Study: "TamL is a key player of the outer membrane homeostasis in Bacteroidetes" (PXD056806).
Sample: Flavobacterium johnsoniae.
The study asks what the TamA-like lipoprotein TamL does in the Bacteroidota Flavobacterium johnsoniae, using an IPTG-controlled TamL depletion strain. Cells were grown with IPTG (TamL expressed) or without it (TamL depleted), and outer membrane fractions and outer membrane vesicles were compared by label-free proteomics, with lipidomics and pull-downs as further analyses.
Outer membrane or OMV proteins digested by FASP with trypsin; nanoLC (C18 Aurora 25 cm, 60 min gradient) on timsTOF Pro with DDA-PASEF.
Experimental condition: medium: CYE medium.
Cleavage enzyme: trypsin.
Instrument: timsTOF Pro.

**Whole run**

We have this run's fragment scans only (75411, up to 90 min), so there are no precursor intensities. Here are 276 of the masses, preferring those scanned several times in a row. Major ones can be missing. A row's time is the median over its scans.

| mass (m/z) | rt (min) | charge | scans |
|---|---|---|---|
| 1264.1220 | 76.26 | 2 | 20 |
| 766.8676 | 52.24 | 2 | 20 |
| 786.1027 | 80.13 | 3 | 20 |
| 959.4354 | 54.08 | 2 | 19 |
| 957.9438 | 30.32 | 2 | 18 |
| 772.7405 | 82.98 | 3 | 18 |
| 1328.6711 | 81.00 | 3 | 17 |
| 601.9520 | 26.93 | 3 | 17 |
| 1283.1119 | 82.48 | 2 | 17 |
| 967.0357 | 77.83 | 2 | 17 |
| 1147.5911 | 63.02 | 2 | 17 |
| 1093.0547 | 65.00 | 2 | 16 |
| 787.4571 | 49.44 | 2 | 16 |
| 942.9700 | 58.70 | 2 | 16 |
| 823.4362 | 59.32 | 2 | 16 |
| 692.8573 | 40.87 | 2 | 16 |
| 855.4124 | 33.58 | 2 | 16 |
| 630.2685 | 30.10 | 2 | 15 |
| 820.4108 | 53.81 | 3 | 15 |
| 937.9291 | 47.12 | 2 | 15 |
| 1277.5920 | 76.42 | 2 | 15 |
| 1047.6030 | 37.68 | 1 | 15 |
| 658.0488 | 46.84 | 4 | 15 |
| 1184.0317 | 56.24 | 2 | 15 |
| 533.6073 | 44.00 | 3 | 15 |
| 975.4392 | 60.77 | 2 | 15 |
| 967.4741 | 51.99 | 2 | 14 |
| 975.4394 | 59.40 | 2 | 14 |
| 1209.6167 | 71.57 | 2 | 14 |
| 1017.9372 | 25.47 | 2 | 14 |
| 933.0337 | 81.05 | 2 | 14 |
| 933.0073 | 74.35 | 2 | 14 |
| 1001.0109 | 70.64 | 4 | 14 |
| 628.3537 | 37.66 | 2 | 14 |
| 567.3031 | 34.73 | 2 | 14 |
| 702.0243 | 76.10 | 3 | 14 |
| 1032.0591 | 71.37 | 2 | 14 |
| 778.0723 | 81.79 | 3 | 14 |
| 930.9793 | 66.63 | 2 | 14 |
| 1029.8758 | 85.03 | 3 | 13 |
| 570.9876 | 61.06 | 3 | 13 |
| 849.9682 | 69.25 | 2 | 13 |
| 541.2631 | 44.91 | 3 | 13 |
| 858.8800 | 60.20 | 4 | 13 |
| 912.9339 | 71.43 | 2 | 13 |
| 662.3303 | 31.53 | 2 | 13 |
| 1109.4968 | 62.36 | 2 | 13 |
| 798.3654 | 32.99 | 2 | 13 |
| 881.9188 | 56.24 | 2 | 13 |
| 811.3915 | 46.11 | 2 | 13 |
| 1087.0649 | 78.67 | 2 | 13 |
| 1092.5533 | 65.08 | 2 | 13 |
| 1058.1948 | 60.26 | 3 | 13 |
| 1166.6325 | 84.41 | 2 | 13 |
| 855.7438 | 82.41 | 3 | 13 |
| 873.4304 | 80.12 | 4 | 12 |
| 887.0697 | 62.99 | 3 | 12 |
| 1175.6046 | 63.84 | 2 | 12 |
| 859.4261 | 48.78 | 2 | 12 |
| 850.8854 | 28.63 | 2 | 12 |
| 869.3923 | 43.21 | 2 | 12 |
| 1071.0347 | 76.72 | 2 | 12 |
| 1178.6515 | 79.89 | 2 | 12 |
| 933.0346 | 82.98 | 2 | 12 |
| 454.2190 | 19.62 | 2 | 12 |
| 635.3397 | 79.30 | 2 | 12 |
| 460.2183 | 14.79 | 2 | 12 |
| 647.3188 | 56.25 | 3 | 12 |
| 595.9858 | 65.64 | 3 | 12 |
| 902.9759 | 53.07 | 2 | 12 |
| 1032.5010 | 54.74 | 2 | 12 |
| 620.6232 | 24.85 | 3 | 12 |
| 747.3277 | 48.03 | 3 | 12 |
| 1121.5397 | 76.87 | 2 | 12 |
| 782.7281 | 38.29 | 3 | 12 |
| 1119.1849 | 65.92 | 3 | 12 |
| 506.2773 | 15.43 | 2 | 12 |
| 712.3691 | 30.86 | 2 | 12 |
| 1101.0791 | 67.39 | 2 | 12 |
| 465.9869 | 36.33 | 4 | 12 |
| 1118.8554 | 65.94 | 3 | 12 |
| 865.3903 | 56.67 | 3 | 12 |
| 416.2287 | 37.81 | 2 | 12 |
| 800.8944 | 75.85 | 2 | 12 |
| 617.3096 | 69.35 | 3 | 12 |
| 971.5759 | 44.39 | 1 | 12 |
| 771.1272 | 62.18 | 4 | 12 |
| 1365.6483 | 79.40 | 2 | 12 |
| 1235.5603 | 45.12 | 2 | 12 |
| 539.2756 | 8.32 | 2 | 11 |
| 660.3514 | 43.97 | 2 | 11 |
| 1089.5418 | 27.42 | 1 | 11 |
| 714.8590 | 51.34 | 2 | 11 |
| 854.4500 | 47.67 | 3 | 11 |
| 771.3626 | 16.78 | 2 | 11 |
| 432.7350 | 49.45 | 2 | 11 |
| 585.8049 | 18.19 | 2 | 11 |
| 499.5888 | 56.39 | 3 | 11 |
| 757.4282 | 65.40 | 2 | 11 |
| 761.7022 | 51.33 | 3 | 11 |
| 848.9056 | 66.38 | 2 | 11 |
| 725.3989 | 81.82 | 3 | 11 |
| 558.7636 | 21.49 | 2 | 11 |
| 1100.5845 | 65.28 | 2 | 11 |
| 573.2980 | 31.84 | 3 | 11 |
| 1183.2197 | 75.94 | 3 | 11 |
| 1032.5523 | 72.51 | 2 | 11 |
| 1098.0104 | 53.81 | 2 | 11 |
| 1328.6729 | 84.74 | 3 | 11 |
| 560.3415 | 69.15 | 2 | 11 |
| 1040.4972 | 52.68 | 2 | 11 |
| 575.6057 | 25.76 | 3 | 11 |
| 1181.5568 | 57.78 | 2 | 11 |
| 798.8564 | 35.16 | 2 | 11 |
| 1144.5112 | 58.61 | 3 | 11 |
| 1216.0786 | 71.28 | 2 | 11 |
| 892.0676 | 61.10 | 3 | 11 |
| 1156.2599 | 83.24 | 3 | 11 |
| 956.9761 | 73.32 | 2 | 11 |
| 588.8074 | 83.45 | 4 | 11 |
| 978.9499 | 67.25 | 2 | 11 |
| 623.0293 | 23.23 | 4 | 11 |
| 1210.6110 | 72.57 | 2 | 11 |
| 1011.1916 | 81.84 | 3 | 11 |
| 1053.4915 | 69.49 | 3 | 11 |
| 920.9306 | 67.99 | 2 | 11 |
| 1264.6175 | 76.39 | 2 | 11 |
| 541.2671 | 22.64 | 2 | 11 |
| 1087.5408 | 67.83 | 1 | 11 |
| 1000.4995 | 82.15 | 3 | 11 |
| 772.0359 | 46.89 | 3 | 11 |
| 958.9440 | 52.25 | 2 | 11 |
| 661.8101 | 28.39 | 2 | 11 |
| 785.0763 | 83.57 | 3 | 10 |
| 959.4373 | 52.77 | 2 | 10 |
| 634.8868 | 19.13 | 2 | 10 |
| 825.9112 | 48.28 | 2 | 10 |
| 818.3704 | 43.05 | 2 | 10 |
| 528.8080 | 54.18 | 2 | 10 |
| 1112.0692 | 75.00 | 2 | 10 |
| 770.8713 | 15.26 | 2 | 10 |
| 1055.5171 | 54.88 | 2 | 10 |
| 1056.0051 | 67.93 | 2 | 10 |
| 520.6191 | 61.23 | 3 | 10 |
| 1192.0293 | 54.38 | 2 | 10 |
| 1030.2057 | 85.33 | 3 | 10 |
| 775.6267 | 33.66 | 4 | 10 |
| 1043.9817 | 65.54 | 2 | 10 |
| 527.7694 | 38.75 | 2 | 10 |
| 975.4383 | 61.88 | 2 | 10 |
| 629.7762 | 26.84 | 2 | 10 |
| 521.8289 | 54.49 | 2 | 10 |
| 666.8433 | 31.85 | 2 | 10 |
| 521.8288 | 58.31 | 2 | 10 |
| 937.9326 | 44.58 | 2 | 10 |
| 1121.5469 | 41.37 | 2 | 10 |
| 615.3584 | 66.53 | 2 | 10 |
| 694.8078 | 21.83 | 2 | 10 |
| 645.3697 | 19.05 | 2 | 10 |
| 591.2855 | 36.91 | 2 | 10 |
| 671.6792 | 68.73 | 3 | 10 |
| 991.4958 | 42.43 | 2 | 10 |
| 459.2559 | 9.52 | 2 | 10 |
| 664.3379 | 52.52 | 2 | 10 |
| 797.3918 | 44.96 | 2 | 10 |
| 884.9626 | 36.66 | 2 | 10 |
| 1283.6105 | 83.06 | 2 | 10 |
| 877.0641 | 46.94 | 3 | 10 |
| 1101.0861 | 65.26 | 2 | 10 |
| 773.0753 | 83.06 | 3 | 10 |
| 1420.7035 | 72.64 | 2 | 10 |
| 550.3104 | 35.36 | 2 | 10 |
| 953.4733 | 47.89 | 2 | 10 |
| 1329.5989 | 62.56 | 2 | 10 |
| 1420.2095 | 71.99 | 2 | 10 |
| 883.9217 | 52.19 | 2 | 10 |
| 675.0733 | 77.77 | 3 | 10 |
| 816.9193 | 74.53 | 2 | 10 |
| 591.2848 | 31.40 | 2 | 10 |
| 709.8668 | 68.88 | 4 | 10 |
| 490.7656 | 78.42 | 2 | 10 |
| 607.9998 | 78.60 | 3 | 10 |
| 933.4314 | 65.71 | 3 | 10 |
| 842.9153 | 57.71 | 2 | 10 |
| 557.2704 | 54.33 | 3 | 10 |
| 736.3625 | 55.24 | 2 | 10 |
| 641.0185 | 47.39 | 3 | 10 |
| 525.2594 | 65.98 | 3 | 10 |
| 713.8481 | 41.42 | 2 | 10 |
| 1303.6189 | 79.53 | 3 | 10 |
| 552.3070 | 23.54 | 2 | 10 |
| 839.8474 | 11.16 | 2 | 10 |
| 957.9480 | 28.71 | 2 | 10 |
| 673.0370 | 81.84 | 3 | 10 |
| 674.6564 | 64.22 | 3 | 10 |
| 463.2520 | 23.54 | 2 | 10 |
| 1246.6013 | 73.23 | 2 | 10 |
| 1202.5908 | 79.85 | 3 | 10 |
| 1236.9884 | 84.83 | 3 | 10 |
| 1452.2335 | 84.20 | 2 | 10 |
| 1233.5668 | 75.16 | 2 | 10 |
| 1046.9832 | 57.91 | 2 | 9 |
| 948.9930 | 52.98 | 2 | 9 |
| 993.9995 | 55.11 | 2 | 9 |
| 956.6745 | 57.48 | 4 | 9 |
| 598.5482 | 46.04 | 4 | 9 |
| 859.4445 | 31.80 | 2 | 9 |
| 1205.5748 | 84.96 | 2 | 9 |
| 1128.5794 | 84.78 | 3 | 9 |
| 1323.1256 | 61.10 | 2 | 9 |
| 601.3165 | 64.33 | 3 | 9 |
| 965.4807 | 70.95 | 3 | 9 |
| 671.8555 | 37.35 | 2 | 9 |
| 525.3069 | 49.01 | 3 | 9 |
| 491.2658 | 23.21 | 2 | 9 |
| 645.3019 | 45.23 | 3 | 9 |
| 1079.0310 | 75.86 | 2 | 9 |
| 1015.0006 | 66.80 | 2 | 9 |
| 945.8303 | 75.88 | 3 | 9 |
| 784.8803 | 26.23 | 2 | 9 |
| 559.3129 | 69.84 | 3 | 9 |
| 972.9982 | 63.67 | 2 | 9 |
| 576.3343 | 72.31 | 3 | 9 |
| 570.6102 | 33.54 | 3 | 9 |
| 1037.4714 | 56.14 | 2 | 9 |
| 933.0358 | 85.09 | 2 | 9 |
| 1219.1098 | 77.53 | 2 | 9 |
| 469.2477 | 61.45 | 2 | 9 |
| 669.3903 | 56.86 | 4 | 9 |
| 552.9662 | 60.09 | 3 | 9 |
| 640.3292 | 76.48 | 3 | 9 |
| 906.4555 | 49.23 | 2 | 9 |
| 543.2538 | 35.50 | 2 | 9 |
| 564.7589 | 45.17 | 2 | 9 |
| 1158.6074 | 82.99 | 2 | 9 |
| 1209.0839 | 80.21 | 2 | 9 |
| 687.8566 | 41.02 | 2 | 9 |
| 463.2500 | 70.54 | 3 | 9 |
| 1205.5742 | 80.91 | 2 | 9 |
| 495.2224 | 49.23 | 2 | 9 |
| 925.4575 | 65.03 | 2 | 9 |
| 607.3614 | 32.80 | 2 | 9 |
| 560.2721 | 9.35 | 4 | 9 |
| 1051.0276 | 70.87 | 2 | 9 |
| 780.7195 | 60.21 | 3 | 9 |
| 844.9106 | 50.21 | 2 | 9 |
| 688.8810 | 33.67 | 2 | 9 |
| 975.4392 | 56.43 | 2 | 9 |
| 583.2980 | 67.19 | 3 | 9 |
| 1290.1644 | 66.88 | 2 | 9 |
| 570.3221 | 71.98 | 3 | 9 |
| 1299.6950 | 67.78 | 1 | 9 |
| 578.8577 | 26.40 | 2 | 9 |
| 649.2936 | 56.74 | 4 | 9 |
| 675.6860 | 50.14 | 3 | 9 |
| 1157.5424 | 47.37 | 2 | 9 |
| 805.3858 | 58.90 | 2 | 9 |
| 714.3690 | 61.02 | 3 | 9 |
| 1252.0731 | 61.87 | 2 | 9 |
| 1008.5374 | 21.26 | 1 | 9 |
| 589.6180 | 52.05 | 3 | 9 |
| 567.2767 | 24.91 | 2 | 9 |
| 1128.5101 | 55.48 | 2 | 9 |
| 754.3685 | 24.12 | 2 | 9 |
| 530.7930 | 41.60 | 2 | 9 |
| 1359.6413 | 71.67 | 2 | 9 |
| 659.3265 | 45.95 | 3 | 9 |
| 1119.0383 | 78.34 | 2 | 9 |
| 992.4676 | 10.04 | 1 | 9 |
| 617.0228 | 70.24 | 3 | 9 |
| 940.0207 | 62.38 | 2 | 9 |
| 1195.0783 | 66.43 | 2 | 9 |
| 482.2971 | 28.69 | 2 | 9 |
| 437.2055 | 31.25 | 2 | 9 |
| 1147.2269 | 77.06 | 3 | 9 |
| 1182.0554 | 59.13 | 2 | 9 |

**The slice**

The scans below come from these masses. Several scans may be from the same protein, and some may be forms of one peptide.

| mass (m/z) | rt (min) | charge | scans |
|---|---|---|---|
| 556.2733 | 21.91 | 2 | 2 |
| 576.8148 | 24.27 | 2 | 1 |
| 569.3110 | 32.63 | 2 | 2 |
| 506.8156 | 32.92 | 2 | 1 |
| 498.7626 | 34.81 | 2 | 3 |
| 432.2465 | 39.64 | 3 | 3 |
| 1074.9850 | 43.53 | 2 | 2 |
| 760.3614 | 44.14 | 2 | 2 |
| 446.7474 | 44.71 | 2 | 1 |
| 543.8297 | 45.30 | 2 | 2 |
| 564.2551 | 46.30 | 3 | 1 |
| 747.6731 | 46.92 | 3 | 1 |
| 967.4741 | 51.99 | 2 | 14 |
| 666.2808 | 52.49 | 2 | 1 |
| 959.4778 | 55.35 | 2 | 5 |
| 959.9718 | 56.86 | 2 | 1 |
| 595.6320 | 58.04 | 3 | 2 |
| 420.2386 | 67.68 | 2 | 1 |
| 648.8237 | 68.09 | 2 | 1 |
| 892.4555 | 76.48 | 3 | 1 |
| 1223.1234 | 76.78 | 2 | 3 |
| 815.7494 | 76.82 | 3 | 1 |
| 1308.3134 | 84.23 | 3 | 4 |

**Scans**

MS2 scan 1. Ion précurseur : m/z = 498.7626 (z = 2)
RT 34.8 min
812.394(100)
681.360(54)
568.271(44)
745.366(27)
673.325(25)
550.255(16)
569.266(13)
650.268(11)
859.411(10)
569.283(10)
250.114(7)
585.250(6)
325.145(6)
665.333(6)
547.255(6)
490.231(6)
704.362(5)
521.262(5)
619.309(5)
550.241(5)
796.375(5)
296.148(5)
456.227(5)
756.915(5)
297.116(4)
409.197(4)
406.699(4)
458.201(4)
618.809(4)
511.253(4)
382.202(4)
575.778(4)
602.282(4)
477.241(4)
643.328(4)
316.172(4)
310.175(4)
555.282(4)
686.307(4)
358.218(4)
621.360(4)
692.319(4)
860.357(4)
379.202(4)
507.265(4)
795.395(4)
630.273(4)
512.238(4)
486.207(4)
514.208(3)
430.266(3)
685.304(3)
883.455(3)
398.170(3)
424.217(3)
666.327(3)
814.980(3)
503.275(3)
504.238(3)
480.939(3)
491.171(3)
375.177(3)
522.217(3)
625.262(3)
Leading candidate: AIMLGSNYK
Estimated confidence: almost certain
Other contenders: none close
Protein: TonB-linked outer membrane protein, SusC/RagA family (SAMN05444388_103166, A0A1M5KPX7)
Matched peaks: 310.175 -> y2; 424.217 -> y3; 511.253 -> y4; 568.271 -> y5; 681.360 -> y6; 812.394 -> y7; 406.699 -> y7 2+; 316.172 -> b3; 550.255 -> y5-H2O

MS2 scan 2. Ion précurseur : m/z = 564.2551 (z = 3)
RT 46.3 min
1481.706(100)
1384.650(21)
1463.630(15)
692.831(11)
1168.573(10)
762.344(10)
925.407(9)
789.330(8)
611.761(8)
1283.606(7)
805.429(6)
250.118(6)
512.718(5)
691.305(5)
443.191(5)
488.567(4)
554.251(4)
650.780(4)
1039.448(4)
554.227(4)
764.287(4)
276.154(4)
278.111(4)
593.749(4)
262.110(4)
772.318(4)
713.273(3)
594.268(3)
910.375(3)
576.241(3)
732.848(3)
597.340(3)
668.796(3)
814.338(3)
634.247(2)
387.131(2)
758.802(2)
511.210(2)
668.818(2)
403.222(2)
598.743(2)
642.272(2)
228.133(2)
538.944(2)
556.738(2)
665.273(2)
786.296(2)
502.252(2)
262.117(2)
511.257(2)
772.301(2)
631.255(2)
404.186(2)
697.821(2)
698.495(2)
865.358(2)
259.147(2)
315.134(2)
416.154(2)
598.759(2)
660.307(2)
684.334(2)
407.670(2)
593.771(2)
Leading candidate: LNYNFNYAHYDEK
Estimated confidence: almost certain
Other contenders: none close
Protein: TonB-linked outer membrane protein, SusC/RagA family (SAMN05444388_103166, A0A1M5KPX7)
Matched peaks: 276.154 -> y2; 554.251 -> y4; 691.305 -> y5; 762.344 -> y6; 925.407 -> y7; 1039.448 -> y8; 593.771 -> y9 2+; 1463.630 -> y11; 789.330 -> y12 2+; 228.133 -> b2; 650.780 -> b10 2+; 642.272 -> b10-NH3 2+

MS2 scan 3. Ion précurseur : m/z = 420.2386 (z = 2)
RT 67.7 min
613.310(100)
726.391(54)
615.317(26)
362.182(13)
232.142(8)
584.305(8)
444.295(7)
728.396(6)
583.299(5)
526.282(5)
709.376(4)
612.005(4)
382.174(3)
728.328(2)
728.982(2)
Leading candidate: LLSFFGR
Estimated confidence: highly likely
Other contenders: none close
Protein: TonB-linked outer membrane protein, SusC/RagA family (SAMN05444388_103166, A0A1M5KPX7)
Matched peaks: 232.142 -> y2; 526.282 -> y4; 613.310 -> y5; 726.391 -> y6; 362.182 -> y3-NH3; 709.376 -> y6-NH3; 382.174 -> SFF internal

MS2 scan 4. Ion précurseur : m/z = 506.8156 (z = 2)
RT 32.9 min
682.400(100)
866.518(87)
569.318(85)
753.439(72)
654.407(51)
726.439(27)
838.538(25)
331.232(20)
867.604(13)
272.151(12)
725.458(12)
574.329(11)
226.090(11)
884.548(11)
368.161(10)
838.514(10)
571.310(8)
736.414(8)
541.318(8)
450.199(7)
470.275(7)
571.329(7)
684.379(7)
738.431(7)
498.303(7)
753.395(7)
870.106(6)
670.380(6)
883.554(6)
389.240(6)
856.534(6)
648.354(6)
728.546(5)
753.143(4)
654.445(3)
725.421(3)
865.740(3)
Leading candidate: RNNLALALK
Estimated confidence: highly likely
Other contenders: none close
Protein: TonB-linked outer membrane protein, SusC/RagA family (SAMN05444388_103166, A0A1M5KPX7)
Matched peaks: 331.232 -> y3; 856.534 -> y8; 569.318 -> b5; 682.400 -> b6; 753.439 -> b7; 866.518 -> b8; 725.458 -> y7-NH3; 368.161 -> b3-NH3; 736.414 -> b7-NH3; 541.318 -> a5; 654.407 -> a6; 498.303 -> p-NH3 2+

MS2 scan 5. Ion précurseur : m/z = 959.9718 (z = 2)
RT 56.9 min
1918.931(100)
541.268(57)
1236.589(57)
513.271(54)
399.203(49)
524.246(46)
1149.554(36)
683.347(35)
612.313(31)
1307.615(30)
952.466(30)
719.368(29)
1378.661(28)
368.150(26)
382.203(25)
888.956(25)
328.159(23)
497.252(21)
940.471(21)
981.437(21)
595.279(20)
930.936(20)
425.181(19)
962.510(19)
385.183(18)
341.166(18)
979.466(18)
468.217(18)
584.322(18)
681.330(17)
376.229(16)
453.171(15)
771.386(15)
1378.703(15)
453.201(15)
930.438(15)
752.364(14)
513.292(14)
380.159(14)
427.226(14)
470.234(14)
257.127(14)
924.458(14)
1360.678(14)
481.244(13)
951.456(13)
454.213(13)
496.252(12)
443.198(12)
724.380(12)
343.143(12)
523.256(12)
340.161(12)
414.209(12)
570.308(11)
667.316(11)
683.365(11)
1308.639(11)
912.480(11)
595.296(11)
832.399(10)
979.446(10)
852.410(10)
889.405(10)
Leading candidate: AANAGGVAASGLEMTQN[+0.9840]SIR
Estimated confidence: about even
Other contenders: AANAGGVAASGLEMTQ[+0.9840]NSIR [about even]
Localization is not certain.
Protein: Glutamate dehydrogenase (SAMN05444388_109106, A0A1M5S3S6)
Matched peaks for the first candidate: 719.368 -> y6; 979.446 -> y8; 1149.554 -> y10; 1236.589 -> y11; 1307.615 -> y12; 1378.661 -> y13; 924.458 -> y19 2+; 257.127 -> b3; 328.159 -> b4; 385.183 -> b5; 541.268 -> b7; 612.313 -> b8; 683.347 -> b9; 940.471 -> b12; 832.399 -> y7-H2O; 1360.678 -> y13-H2O; 681.330 -> y13-NH3 2+; 368.150 -> b5-NH3; 425.181 -> b6-NH3; 523.256 -> b7-H2O; 524.246 -> b7-NH3; 595.279 -> b8-NH3; 752.364 -> b10-H2O; 951.456 -> p-NH3 2+; 1918.931 -> p

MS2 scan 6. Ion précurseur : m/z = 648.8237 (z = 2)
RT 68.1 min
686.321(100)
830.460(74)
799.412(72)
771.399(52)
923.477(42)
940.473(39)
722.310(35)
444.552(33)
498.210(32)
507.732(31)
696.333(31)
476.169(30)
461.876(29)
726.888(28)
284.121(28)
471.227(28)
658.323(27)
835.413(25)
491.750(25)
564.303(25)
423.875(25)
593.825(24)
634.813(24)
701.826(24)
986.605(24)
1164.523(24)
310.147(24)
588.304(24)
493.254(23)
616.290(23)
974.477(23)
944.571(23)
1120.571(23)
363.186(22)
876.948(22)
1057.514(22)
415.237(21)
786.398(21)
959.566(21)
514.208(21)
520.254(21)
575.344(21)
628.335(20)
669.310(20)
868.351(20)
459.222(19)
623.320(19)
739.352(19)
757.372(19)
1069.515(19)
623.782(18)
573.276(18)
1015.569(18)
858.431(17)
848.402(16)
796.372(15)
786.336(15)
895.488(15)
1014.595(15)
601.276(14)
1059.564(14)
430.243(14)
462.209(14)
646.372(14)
Leading candidate: INEFM[+15.9949]ALVESK
Estimated confidence: highly likely
Other contenders: none close
Protein: Glutamate dehydrogenase (SAMN05444388_109106, A0A1M5S3S6)
Matched peaks: 363.186 -> y3; 575.344 -> y5; 646.372 -> y6; 940.473 -> y8; 1069.515 -> y9; 722.310 -> b6; 771.399 -> b7-CH4SO

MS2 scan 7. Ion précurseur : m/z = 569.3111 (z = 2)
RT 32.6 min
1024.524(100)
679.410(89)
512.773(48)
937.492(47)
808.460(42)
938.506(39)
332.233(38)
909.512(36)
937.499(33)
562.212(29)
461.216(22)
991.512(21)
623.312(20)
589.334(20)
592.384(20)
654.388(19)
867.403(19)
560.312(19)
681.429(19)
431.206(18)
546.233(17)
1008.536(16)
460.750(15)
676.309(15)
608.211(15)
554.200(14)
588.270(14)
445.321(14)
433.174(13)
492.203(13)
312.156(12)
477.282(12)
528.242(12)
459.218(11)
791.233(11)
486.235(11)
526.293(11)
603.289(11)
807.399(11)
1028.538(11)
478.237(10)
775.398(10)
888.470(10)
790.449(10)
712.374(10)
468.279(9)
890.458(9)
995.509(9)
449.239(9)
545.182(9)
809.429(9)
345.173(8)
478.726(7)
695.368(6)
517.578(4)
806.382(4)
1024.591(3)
Leading candidate: ISEESFLKGK
Estimated confidence: almost certain
Other contenders: none close
Protein: TonB-linked outer membrane protein, SusC/RagA family (SAMN05444388_103166, A0A1M5KPX7)
Matched peaks: 332.233 -> y3; 445.321 -> y4; 592.384 -> y5; 679.410 -> y6; 808.460 -> y7; 937.499 -> y8; 1024.524 -> y9; 512.773 -> y9 2+; 546.233 -> b5; 806.382 -> b7; 991.512 -> b9; 790.449 -> y7-H2O; 312.156 -> b3-H2O; 560.312 -> p-H2O 2+; 938.506 -> y8 iso1

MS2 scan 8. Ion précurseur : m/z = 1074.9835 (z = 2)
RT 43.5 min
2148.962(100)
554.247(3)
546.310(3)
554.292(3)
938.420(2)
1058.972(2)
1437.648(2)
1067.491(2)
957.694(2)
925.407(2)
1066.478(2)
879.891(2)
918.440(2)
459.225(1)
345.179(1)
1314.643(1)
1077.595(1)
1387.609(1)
Relative to scan 2, the neutral mass is about 458.21 Da heavier. Shared peaks include scan 2's y4 and y7. Moved by the same mass, divided by the ion's charge: scan 2's b10 2+ to 879.891 (b15 2+ here).
Leading candidate: GGTDKLNYNFNYAHYDEK
Estimated confidence: highly likely
Other contenders: none close
Protein: TonB-linked outer membrane protein, SusC/RagA family (SAMN05444388_103166, A0A1M5KPX7)
Matched peaks: 554.247 -> y4; 925.407 -> y7; 459.225 -> b5; 1387.609 -> b12; 879.891 -> b15 2+; 554.292 -> b6-H2O; 1066.478 -> p-NH3 2+; 2148.962 -> p

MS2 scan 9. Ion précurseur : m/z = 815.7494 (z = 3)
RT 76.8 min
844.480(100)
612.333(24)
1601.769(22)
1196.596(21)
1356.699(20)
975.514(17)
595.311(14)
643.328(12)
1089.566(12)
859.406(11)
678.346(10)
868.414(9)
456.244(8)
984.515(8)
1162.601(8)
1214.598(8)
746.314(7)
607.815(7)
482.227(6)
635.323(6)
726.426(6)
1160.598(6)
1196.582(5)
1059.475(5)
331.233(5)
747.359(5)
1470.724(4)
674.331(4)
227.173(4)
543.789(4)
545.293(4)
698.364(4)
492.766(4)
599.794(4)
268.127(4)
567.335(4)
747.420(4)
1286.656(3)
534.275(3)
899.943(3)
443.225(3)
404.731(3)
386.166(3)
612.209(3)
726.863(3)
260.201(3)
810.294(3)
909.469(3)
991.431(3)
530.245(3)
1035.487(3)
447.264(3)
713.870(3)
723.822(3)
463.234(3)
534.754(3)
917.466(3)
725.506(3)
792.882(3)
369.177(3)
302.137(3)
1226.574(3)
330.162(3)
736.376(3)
Leading candidate: LIDNGVLC[+57.0215]VTEAANMPSTLDAIK
Estimated confidence: almost certain
Other contenders: none close
Protein: Glutamate dehydrogenase (SAMN05444388_109106, A0A1M5S3S6)
Matched peaks: 260.201 -> y2; 331.233 -> y3; 747.420 -> y7; 844.480 -> y8; 975.514 -> y9; 1089.566 -> y10; 545.293 -> y10 2+; 1160.598 -> y11; 917.466 -> y17 2+; 227.173 -> b2; 456.244 -> b4; 612.333 -> b6; 984.515 -> b9; 1214.598 -> b11; 1356.699 -> b13; 1470.724 -> b14; 1601.769 -> b15; 607.815 -> y12-NH3 2+; 595.311 -> b6-NH3; 868.414 -> b8-NH3; 1196.596 -> b11-H2O; 386.166 -> DNGV internal

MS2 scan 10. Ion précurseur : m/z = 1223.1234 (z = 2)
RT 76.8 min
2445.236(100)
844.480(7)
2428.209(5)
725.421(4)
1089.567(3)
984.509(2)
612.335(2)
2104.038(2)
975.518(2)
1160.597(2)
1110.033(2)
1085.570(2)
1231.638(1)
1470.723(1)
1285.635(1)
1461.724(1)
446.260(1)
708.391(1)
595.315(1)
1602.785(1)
The same neutral mass as scan 9, at another charge and at about the same time. Shared peaks include scan 9's b6, b9, b14, y8, y9, y10 and y11.
Leading candidate: LIDNGVLC[+57.0215]VTEAANMPSTLDAIK
Estimated confidence: almost certain
Other contenders: none close
Protein: Glutamate dehydrogenase (SAMN05444388_109106, A0A1M5S3S6)
Matched peaks: 446.260 -> y4; 844.480 -> y8; 975.518 -> y9; 1089.567 -> y10; 1160.597 -> y11; 1231.638 -> y12; 1461.724 -> y14; 2104.038 -> y20; 1110.033 -> y21 2+; 612.335 -> b6; 725.421 -> b7; 984.509 -> b9; 1085.570 -> b10; 1285.635 -> b12; 1470.723 -> b14; 595.315 -> b6-NH3; 708.391 -> b7-NH3; 2445.236 -> p

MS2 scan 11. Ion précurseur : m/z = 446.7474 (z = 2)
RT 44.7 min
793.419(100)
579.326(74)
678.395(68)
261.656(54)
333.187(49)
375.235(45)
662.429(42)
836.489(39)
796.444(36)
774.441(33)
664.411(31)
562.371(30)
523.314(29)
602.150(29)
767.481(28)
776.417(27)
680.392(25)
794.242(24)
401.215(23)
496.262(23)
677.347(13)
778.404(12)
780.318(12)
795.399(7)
Leading candidate: VDVGFTVR
Estimated confidence: almost certain
Other contenders: none close
Protein: TonB-linked outer membrane protein, SusC/RagA family (SAMN05444388_103166, A0A1M5KPX7)
Matched peaks: 375.235 -> y3; 261.656 -> y4 2+; 579.326 -> y5; 678.395 -> y6; 793.419 -> y7

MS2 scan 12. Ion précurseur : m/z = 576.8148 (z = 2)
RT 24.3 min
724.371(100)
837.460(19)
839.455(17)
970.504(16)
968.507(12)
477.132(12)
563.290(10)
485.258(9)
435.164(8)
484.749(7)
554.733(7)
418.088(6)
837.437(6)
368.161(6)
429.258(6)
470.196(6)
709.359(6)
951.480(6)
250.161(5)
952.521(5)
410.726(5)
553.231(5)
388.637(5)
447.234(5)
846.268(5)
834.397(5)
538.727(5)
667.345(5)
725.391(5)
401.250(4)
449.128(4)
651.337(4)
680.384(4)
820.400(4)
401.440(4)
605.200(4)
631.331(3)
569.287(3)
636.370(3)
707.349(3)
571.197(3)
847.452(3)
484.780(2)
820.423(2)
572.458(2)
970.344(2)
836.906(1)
Against scan 1, this peptide measures about 156.10 Da heavier. Moved by the same mass, divided by the ion's charge: scan 1's y4 to 667.345 (y5 here), y5 to 724.371 (y6 here), y6 to 837.460 (y7 here), y7 to 968.507 (y8 here), y7 2+ to 484.749 (y8 2+ here).
Leading candidate: AIMLGSNYKR
Estimated confidence: highly likely
Other contenders: none close
Protein: TonB-linked outer membrane protein, SusC/RagA family (SAMN05444388_103166, A0A1M5KPX7)
Matched peaks: 667.345 -> y5; 724.371 -> y6; 837.460 -> y7; 968.507 -> y8; 484.749 -> y8 2+; 429.258 -> b4; 563.290 -> y4-NH3; 707.349 -> y6-NH3; 820.423 -> y7-NH3; 410.726 -> y7-NH3 2+; 951.480 -> y8-NH3

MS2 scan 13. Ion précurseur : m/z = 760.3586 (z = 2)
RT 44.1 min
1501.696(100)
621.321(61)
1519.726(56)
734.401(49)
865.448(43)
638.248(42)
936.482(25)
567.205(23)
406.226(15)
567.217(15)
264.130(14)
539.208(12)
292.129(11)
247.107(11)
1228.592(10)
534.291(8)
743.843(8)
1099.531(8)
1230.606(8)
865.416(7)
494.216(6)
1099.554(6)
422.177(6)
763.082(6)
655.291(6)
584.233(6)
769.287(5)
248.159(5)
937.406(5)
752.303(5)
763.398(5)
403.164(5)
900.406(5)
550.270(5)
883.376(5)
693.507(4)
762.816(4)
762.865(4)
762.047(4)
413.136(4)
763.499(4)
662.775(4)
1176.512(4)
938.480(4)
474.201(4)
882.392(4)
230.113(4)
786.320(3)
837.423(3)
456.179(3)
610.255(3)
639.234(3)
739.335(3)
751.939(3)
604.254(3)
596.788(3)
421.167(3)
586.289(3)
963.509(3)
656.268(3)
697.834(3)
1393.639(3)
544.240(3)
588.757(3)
Leading candidate: QYEYAMLSQTGTK
Estimated confidence: almost certain
Other contenders: none close
Protein: TonB-linked outer membrane protein, SusC/RagA family (SAMN05444388_103166, A0A1M5KPX7)
Matched peaks: 248.159 -> y2; 406.226 -> y4; 534.291 -> y5; 621.321 -> y6; 734.401 -> y7; 865.448 -> y8; 936.482 -> y9; 1099.554 -> y10; 550.270 -> y10 2+; 1228.592 -> y11; 292.129 -> b2; 421.167 -> b3; 584.233 -> b4; 786.320 -> b6; 403.164 -> b3-H2O; 567.205 -> b4-NH3; 638.248 -> b5-NH3; 769.287 -> b6-NH3; 264.130 -> a2; 230.113 -> QT internal; 456.179 -> YEY internal

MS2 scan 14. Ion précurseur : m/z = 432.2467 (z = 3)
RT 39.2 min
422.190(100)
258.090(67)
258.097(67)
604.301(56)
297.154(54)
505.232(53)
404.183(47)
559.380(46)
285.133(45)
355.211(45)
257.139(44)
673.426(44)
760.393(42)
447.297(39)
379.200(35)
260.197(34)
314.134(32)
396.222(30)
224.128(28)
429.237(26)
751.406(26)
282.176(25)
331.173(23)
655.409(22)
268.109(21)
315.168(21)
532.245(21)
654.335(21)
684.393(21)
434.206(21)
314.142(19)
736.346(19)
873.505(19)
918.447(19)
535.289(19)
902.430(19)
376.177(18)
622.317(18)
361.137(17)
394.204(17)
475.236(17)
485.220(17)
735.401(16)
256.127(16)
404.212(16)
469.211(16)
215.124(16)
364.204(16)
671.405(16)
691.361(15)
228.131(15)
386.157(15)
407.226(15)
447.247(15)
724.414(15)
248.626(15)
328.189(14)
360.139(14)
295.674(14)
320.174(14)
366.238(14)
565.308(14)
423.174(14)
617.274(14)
Leading candidate: FHHTVNLSVLK
Estimated confidence: almost certain
Other contenders: none close
Protein: Glutamate dehydrogenase (SAMN05444388_109106, A0A1M5S3S6)
Matched peaks: 260.197 -> y2; 559.380 -> y5; 673.426 -> y6; 285.133 -> b2; 422.190 -> b3; 622.317 -> b5; 736.346 -> b6; 655.409 -> y6-H2O; 404.183 -> b3-H2O; 505.232 -> b4-H2O; 604.301 -> b5-H2O; 918.447 -> b8-H2O; 257.139 -> a2; 394.204 -> a3; 297.154 -> TVN-H2O internal; 315.168 -> TVN internal; 475.236 -> HHTV internal

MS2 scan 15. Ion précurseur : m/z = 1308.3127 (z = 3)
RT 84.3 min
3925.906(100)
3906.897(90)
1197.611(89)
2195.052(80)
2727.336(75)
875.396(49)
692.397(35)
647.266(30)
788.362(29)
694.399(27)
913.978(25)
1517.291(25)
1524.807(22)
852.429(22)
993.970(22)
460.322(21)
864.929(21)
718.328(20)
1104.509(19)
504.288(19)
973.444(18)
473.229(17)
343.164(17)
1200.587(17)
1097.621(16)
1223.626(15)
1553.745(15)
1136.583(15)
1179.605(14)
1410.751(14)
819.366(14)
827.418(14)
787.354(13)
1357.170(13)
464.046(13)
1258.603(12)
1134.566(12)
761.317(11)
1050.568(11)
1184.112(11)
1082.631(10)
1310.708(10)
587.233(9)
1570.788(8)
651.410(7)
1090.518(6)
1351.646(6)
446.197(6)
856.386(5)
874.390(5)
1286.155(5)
Leading candidate: GGGSLTQDASPLIIVDGFPINSMNDISSSDIETMTVLK
Estimated confidence: highly likely
Other contenders: none close
Protein: TonB-linked outer membrane protein, SusC/RagA family (SAMN05444388_103166, A0A1M5KPX7)
Matched peaks: 460.322 -> y4; 692.397 -> y6; 1136.583 -> y10; 1223.626 -> y11; 2195.052 -> y20; 473.229 -> b6; 787.354 -> b9; 874.390 -> b10; 1197.611 -> b13; 1310.708 -> b14; 1524.807 -> b16; 856.386 -> b10-H2O; 1179.605 -> b13-H2O; 343.164 -> NDI internal; 651.410 -> PLIIVD internal

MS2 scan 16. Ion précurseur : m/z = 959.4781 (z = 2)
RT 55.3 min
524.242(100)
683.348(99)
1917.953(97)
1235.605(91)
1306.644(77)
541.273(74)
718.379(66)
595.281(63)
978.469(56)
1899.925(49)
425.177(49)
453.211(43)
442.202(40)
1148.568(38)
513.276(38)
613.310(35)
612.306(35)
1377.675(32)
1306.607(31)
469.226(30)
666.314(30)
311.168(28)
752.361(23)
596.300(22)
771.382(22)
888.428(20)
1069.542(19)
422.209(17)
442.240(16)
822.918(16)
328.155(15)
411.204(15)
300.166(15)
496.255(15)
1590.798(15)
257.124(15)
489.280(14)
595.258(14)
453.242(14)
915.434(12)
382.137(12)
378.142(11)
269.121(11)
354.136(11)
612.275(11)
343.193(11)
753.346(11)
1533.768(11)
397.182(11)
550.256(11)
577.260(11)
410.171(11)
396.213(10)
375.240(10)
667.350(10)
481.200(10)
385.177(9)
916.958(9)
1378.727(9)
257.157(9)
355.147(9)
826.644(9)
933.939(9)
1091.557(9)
Leading candidate: AANAGGVAASGLEMTQNSIR
Estimated confidence: almost certain
Other contenders: none close
Protein: Glutamate dehydrogenase (SAMN05444388_109106, A0A1M5S3S6)
Matched peaks: 375.240 -> y3; 489.280 -> y4; 718.379 -> y6; 978.469 -> y8; 1091.557 -> y9; 1148.568 -> y10; 1235.605 -> y11; 1306.644 -> y12; 1377.675 -> y13; 1533.768 -> y15; 1590.798 -> y16; 888.428 -> y18 2+; 257.124 -> b3; 328.155 -> b4; 385.177 -> b5; 442.202 -> b6; 541.273 -> b7; 612.306 -> b8; 683.348 -> b9; 1069.542 -> b13; 822.918 -> y17-NH3 2+; 915.434 -> y19-NH3 2+; 425.177 -> b6-NH3; 524.242 -> b7-NH3; 595.281 -> b8-NH3; 666.314 -> b9-NH3; 752.361 -> b10-H2O; 753.346 -> b10-NH3; 300.166 -> a4; 513.276 -> a7; 1917.953 -> p

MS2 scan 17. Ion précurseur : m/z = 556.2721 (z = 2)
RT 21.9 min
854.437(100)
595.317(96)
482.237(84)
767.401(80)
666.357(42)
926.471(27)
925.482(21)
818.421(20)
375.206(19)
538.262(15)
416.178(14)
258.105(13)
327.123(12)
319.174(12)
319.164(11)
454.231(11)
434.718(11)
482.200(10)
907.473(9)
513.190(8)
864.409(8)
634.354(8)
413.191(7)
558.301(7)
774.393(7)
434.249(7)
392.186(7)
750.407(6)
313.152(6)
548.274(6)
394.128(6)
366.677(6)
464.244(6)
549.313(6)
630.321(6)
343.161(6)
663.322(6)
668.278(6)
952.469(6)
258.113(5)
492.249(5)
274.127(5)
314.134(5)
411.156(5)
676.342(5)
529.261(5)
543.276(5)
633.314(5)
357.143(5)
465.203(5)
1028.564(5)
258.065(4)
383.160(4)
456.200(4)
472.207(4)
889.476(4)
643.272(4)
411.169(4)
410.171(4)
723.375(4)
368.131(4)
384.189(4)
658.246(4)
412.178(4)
Leading candidate: DAASTAIYGSR
Estimated confidence: highly likely
Other contenders: DAASTALYGSR [less likely]
The I/L forms fit the peaks equally well.
Protein: TonB-linked outer membrane protein, SusC/RagA family (SAMN05444388_103166, A0A1M5KPX7)
Matched peaks for the first candidate: 319.174 -> y3; 482.237 -> y4; 595.317 -> y5; 666.357 -> y6; 767.401 -> y7; 854.437 -> y8; 925.482 -> y9; 258.105 -> b3; 630.321 -> b7; 465.203 -> y4-NH3; 375.206 -> y7-H2O 2+; 907.473 -> y9-H2O; 454.231 -> y9-H2O 2+

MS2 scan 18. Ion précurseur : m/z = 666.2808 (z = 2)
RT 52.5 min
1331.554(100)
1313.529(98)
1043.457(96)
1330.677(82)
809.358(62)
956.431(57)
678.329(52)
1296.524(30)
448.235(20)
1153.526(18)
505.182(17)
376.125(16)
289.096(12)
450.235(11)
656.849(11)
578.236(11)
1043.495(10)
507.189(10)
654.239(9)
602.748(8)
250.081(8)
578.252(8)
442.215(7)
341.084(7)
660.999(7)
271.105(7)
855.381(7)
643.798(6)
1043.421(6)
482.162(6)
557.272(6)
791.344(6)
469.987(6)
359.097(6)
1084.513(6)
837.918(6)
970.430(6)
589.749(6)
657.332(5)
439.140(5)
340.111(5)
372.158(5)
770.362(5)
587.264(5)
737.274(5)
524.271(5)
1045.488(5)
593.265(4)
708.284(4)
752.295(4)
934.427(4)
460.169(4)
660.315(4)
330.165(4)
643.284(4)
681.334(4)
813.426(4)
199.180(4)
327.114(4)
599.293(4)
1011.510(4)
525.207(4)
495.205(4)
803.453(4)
Leading candidate: C[+57.0215]QSFMTELC[+57.0215]R
Estimated confidence: almost certain
Other contenders: none close
Protein: Glutamate dehydrogenase (SAMN05444388_109106, A0A1M5S3S6)
Matched peaks: 448.235 -> y3; 678.329 -> y5; 809.358 -> y6; 956.431 -> y7; 1043.457 -> y8; 289.096 -> b2; 376.125 -> b3; 654.239 -> b5; 660.315 -> y5-H2O; 791.344 -> y6-H2O; 1153.526 -> y9-H2O; 359.097 -> b3-NH3; 505.182 -> b4-H2O; 737.274 -> b6-H2O; 1331.554 -> p

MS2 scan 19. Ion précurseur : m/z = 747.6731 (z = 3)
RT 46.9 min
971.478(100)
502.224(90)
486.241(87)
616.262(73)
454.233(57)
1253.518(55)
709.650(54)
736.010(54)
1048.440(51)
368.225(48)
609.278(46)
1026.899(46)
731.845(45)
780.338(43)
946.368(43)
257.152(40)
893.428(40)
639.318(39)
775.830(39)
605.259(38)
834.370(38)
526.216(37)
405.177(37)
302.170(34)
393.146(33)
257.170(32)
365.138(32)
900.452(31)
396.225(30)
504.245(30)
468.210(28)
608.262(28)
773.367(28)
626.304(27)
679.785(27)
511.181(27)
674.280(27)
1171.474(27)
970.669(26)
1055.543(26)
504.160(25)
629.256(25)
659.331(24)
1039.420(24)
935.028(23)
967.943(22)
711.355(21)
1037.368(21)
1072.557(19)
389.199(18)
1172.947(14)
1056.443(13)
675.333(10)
Leading candidate: SLTSQGTPQAVDNYYNPDDR
Estimated confidence: almost certain
Other contenders: none close
Protein: TonB-linked outer membrane protein, SusC/RagA family (SAMN05444388_103166, A0A1M5KPX7)
Matched peaks: 405.177 -> y3; 502.224 -> y4; 616.262 -> y5; 1056.443 -> y8; 1171.474 -> y9; 834.370 -> y14 2+; 302.170 -> b3; 389.199 -> b4; 675.333 -> b7; 900.452 -> b9; 971.478 -> b10; 1039.420 -> y8-NH3; 1253.518 -> y10-NH3; 396.225 -> PQAV internal

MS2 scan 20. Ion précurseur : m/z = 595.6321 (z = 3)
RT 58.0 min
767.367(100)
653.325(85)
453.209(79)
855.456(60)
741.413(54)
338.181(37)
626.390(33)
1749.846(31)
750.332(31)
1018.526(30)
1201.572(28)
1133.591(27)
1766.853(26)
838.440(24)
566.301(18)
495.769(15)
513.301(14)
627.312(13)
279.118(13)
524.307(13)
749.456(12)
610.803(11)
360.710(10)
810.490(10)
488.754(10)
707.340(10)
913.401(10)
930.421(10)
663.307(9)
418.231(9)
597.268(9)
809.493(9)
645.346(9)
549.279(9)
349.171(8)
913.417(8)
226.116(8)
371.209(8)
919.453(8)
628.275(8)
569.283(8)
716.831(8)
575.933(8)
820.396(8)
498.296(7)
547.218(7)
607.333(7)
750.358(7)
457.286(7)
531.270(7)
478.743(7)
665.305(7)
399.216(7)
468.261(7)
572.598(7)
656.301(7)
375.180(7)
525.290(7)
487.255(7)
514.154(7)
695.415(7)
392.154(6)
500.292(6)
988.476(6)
Leading candidate: KVDLGLDNYNSLDYR
Estimated confidence: almost certain
Other contenders: none close
Protein: TonB-linked outer membrane protein, SusC/RagA family (SAMN05444388_103166, A0A1M5KPX7)
Matched peaks: 338.181 -> y2; 453.209 -> y3; 566.301 -> y4; 653.325 -> y5; 767.367 -> y6; 930.421 -> y7; 665.305 -> y11 2+; 513.301 -> b5; 626.390 -> b6; 741.413 -> b7; 371.209 -> b7 2+; 855.456 -> b8; 1018.526 -> b9; 750.332 -> y6-NH3; 375.180 -> y6-H2O 2+; 913.401 -> y7-NH3; 628.275 -> y10-NH3 2+; 656.301 -> y11-H2O 2+; 838.440 -> b8-NH3; 1201.572 -> b11-H2O; 392.154 -> NYN internal

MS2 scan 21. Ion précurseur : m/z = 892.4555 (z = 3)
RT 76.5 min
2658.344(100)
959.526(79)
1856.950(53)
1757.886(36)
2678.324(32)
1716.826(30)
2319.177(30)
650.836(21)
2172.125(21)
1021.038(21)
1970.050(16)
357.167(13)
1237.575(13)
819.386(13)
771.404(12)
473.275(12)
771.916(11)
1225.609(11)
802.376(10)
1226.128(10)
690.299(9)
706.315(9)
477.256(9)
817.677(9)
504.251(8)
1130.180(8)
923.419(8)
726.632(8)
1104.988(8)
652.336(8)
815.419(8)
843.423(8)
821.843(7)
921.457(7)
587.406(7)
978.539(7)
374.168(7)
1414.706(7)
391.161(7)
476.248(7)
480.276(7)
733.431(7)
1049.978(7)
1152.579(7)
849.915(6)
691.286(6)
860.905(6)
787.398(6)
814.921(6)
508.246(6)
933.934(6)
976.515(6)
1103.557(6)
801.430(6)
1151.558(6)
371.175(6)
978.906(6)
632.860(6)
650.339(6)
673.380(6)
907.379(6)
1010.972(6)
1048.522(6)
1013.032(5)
Leading candidate: INEFMALVESKNPNEPEFLQAVR
Estimated confidence: almost certain
Other contenders: none close
Protein: Glutamate dehydrogenase (SAMN05444388_109106, A0A1M5S3S6)
Matched peaks: 473.275 -> y4; 733.431 -> y6; 959.526 -> y8; 480.276 -> y8 2+; 650.339 -> y11 2+; 771.404 -> y13 2+; 814.921 -> y14 2+; 1757.886 -> y15; 1856.950 -> y16; 1970.050 -> y17; 1021.038 -> y18 2+; 2172.125 -> y19; 2319.177 -> y20; 504.251 -> b4; 706.315 -> b6; 1716.826 -> b15; 976.515 -> y17-H2O 2+; 1151.558 -> y20-NH3 2+; 802.376 -> b7-NH3; 849.915 -> b15-H2O 2+; 476.248 -> a4; 374.168 -> PEF internal; 391.161 -> NEF internal; 815.419 -> y14 2+ iso1

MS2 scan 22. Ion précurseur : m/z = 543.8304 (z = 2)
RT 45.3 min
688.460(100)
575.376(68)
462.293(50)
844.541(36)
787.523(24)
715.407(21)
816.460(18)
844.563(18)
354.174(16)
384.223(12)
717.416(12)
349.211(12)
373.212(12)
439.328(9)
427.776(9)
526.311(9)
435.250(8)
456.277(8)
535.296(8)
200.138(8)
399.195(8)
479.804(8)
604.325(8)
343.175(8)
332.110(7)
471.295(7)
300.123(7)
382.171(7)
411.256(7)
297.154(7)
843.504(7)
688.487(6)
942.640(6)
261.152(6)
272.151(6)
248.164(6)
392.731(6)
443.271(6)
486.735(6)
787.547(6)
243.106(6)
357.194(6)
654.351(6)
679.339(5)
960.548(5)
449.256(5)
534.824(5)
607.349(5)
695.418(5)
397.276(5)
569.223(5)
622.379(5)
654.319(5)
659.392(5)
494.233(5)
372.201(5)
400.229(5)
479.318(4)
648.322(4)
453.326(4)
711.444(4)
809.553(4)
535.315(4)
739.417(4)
Leading candidate: GANGVILITTK
Estimated confidence: about even
Other contenders: GANGVIIITTK [about even]
The I/L forms fit the peaks equally well.
Protein: TonB-linked outer membrane protein, SusC/RagA family (SAMN05444388_103166, A0A1M5KPX7)
Matched peaks for the first candidate: 248.164 -> y2; 349.211 -> y3; 462.293 -> y4; 575.376 -> y5; 688.460 -> y6; 787.523 -> y7; 844.541 -> y8; 479.804 -> y9 2+; 243.106 -> b3; 399.195 -> b5; 471.295 -> y9-NH3 2+; 382.171 -> b5-NH3; 607.349 -> b7-H2O; 534.824 -> p-H2O 2+; 535.315 -> p-NH3 2+; 384.223 -> NGVI internal; 439.328 -> VILI internal

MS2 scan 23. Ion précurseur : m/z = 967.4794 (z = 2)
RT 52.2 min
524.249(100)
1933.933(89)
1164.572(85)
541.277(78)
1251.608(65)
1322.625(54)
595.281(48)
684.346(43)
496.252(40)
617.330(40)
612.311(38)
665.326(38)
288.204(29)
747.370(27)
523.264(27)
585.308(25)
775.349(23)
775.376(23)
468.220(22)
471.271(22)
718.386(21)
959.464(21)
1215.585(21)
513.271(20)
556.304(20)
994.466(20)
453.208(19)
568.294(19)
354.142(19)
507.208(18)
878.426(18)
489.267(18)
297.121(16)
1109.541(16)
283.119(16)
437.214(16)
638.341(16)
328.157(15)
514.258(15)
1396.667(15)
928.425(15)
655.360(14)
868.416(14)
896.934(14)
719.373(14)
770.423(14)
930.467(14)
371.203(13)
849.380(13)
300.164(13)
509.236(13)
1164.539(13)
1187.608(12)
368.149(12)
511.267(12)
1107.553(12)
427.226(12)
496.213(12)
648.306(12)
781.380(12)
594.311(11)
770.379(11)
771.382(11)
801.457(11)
Against scan 16, this peptide measures about 16.00 Da heavier. Shared peaks include scan 16's b4, b7, b8 and y6. Shifted by that mass: that scan's y8 to 994.466, y9 to 1107.553, y10 to 1164.572, y11 to 1251.608, y12 to 1322.625.
Leading candidate: AANAGGVAASGLEM[+15.9949]TQNSIR
Estimated confidence: almost certain
Other contenders: none close
Protein: Glutamate dehydrogenase (SAMN05444388_109106, A0A1M5S3S6)
Matched peaks: 288.204 -> y2; 617.330 -> y5; 718.386 -> y6; 994.466 -> y8; 1107.553 -> y9; 1164.572 -> y10; 1251.608 -> y11; 1322.625 -> y12; 775.376 -> y15 2+; 328.157 -> b4; 541.277 -> b7; 612.311 -> b8; 770.379 -> b10; 471.271 -> y4-H2O; 930.467 -> y8-CH4SO; 1187.608 -> y11-CH4SO; 368.149 -> b5-NH3; 523.264 -> b7-H2O; 524.249 -> b7-NH3; 594.311 -> b8-H2O; 595.281 -> b8-NH3; 665.326 -> b9-H2O; 1933.933 -> p; 771.382 -> b10 iso1

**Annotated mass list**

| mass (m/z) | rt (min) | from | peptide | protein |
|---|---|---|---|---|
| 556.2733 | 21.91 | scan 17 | DAASTAIYGSR | TonB-linked outer membrane protein, SusC/RagA family (A0A1M5KPX7) |
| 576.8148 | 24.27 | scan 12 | AIMLGSNYKR | TonB-linked outer membrane protein, SusC/RagA family (A0A1M5KPX7) |
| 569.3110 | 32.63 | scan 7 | ISEESFLKGK | TonB-linked outer membrane protein, SusC/RagA family (A0A1M5KPX7) |
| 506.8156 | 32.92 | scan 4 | RNNLALALK | TonB-linked outer membrane protein, SusC/RagA family (A0A1M5KPX7) |
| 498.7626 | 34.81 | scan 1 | AIMLGSNYK | TonB-linked outer membrane protein, SusC/RagA family (A0A1M5KPX7) |
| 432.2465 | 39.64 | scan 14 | FHHTVNLSVLK | Glutamate dehydrogenase (A0A1M5S3S6) |
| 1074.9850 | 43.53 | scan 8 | GGTDKLNYNFNYAHYDEK | TonB-linked outer membrane protein, SusC/RagA family (A0A1M5KPX7) |
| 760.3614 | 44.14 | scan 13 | QYEYAMLSQTGTK | TonB-linked outer membrane protein, SusC/RagA family (A0A1M5KPX7) |
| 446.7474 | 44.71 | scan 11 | VDVGFTVR | TonB-linked outer membrane protein, SusC/RagA family (A0A1M5KPX7) |
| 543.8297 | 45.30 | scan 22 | GANGVILITTK (I or L uncertain) | TonB-linked outer membrane protein, SusC/RagA family (A0A1M5KPX7) |
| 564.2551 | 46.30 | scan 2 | LNYNFNYAHYDEK | TonB-linked outer membrane protein, SusC/RagA family (A0A1M5KPX7) |
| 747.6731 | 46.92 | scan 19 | SLTSQGTPQAVDNYYNPDDR | TonB-linked outer membrane protein, SusC/RagA family (A0A1M5KPX7) |
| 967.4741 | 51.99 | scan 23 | AANAGGVAASGLEM[+15.9949]TQNSIR | Glutamate dehydrogenase (A0A1M5S3S6) |
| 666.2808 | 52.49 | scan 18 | C[+57.0215]QSFMTELC[+57.0215]R | Glutamate dehydrogenase (A0A1M5S3S6) |
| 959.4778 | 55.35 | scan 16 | AANAGGVAASGLEMTQNSIR | Glutamate dehydrogenase (A0A1M5S3S6) |
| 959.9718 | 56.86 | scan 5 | AANAGGVAASGLEMTQN[+0.9840]SIR (site uncertain) | Glutamate dehydrogenase (A0A1M5S3S6) |
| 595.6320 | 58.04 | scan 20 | KVDLGLDNYNSLDYR | TonB-linked outer membrane protein, SusC/RagA family (A0A1M5KPX7) |
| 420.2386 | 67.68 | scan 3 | LLSFFGR | TonB-linked outer membrane protein, SusC/RagA family (A0A1M5KPX7) |
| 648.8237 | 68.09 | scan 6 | INEFM[+15.9949]ALVESK | Glutamate dehydrogenase (A0A1M5S3S6) |
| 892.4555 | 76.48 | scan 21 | INEFMALVESKNPNEPEFLQAVR | Glutamate dehydrogenase (A0A1M5S3S6) |
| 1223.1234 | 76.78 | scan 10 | LIDNGVLC[+57.0215]VTEAANMPSTLDAIK | Glutamate dehydrogenase (A0A1M5S3S6) |
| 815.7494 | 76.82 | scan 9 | LIDNGVLC[+57.0215]VTEAANMPSTLDAIK | Glutamate dehydrogenase (A0A1M5S3S6) |
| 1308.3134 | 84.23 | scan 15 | GGGSLTQDASPLIIVDGFPINSMNDISSSDIETMTVLK | TonB-linked outer membrane protein, SusC/RagA family (A0A1M5KPX7) |

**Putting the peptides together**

- Scans 1, 2, 3, 4, 7, 8, 11, 12, 13, 15, 17, 19, 20 and 22: 14 peptides of TonB-linked outer membrane protein, SusC/RagA family (SAMN05444388_103166, A0A1M5KPX7). These scans cover residues 178-237, 273-285, 334-369, 376-383, 470-484, 571-597 and 638-647 of its 1080 residues.
- Scans 5, 6, 9, 10, 14, 16, 18, 21 and 23: 6 peptides of Glutamate dehydrogenase (SAMN05444388_109106, A0A1M5S3S6). These scans cover residues 5-27, 95-105, 145-154, 334-356 and 370-389 of its 447 residues.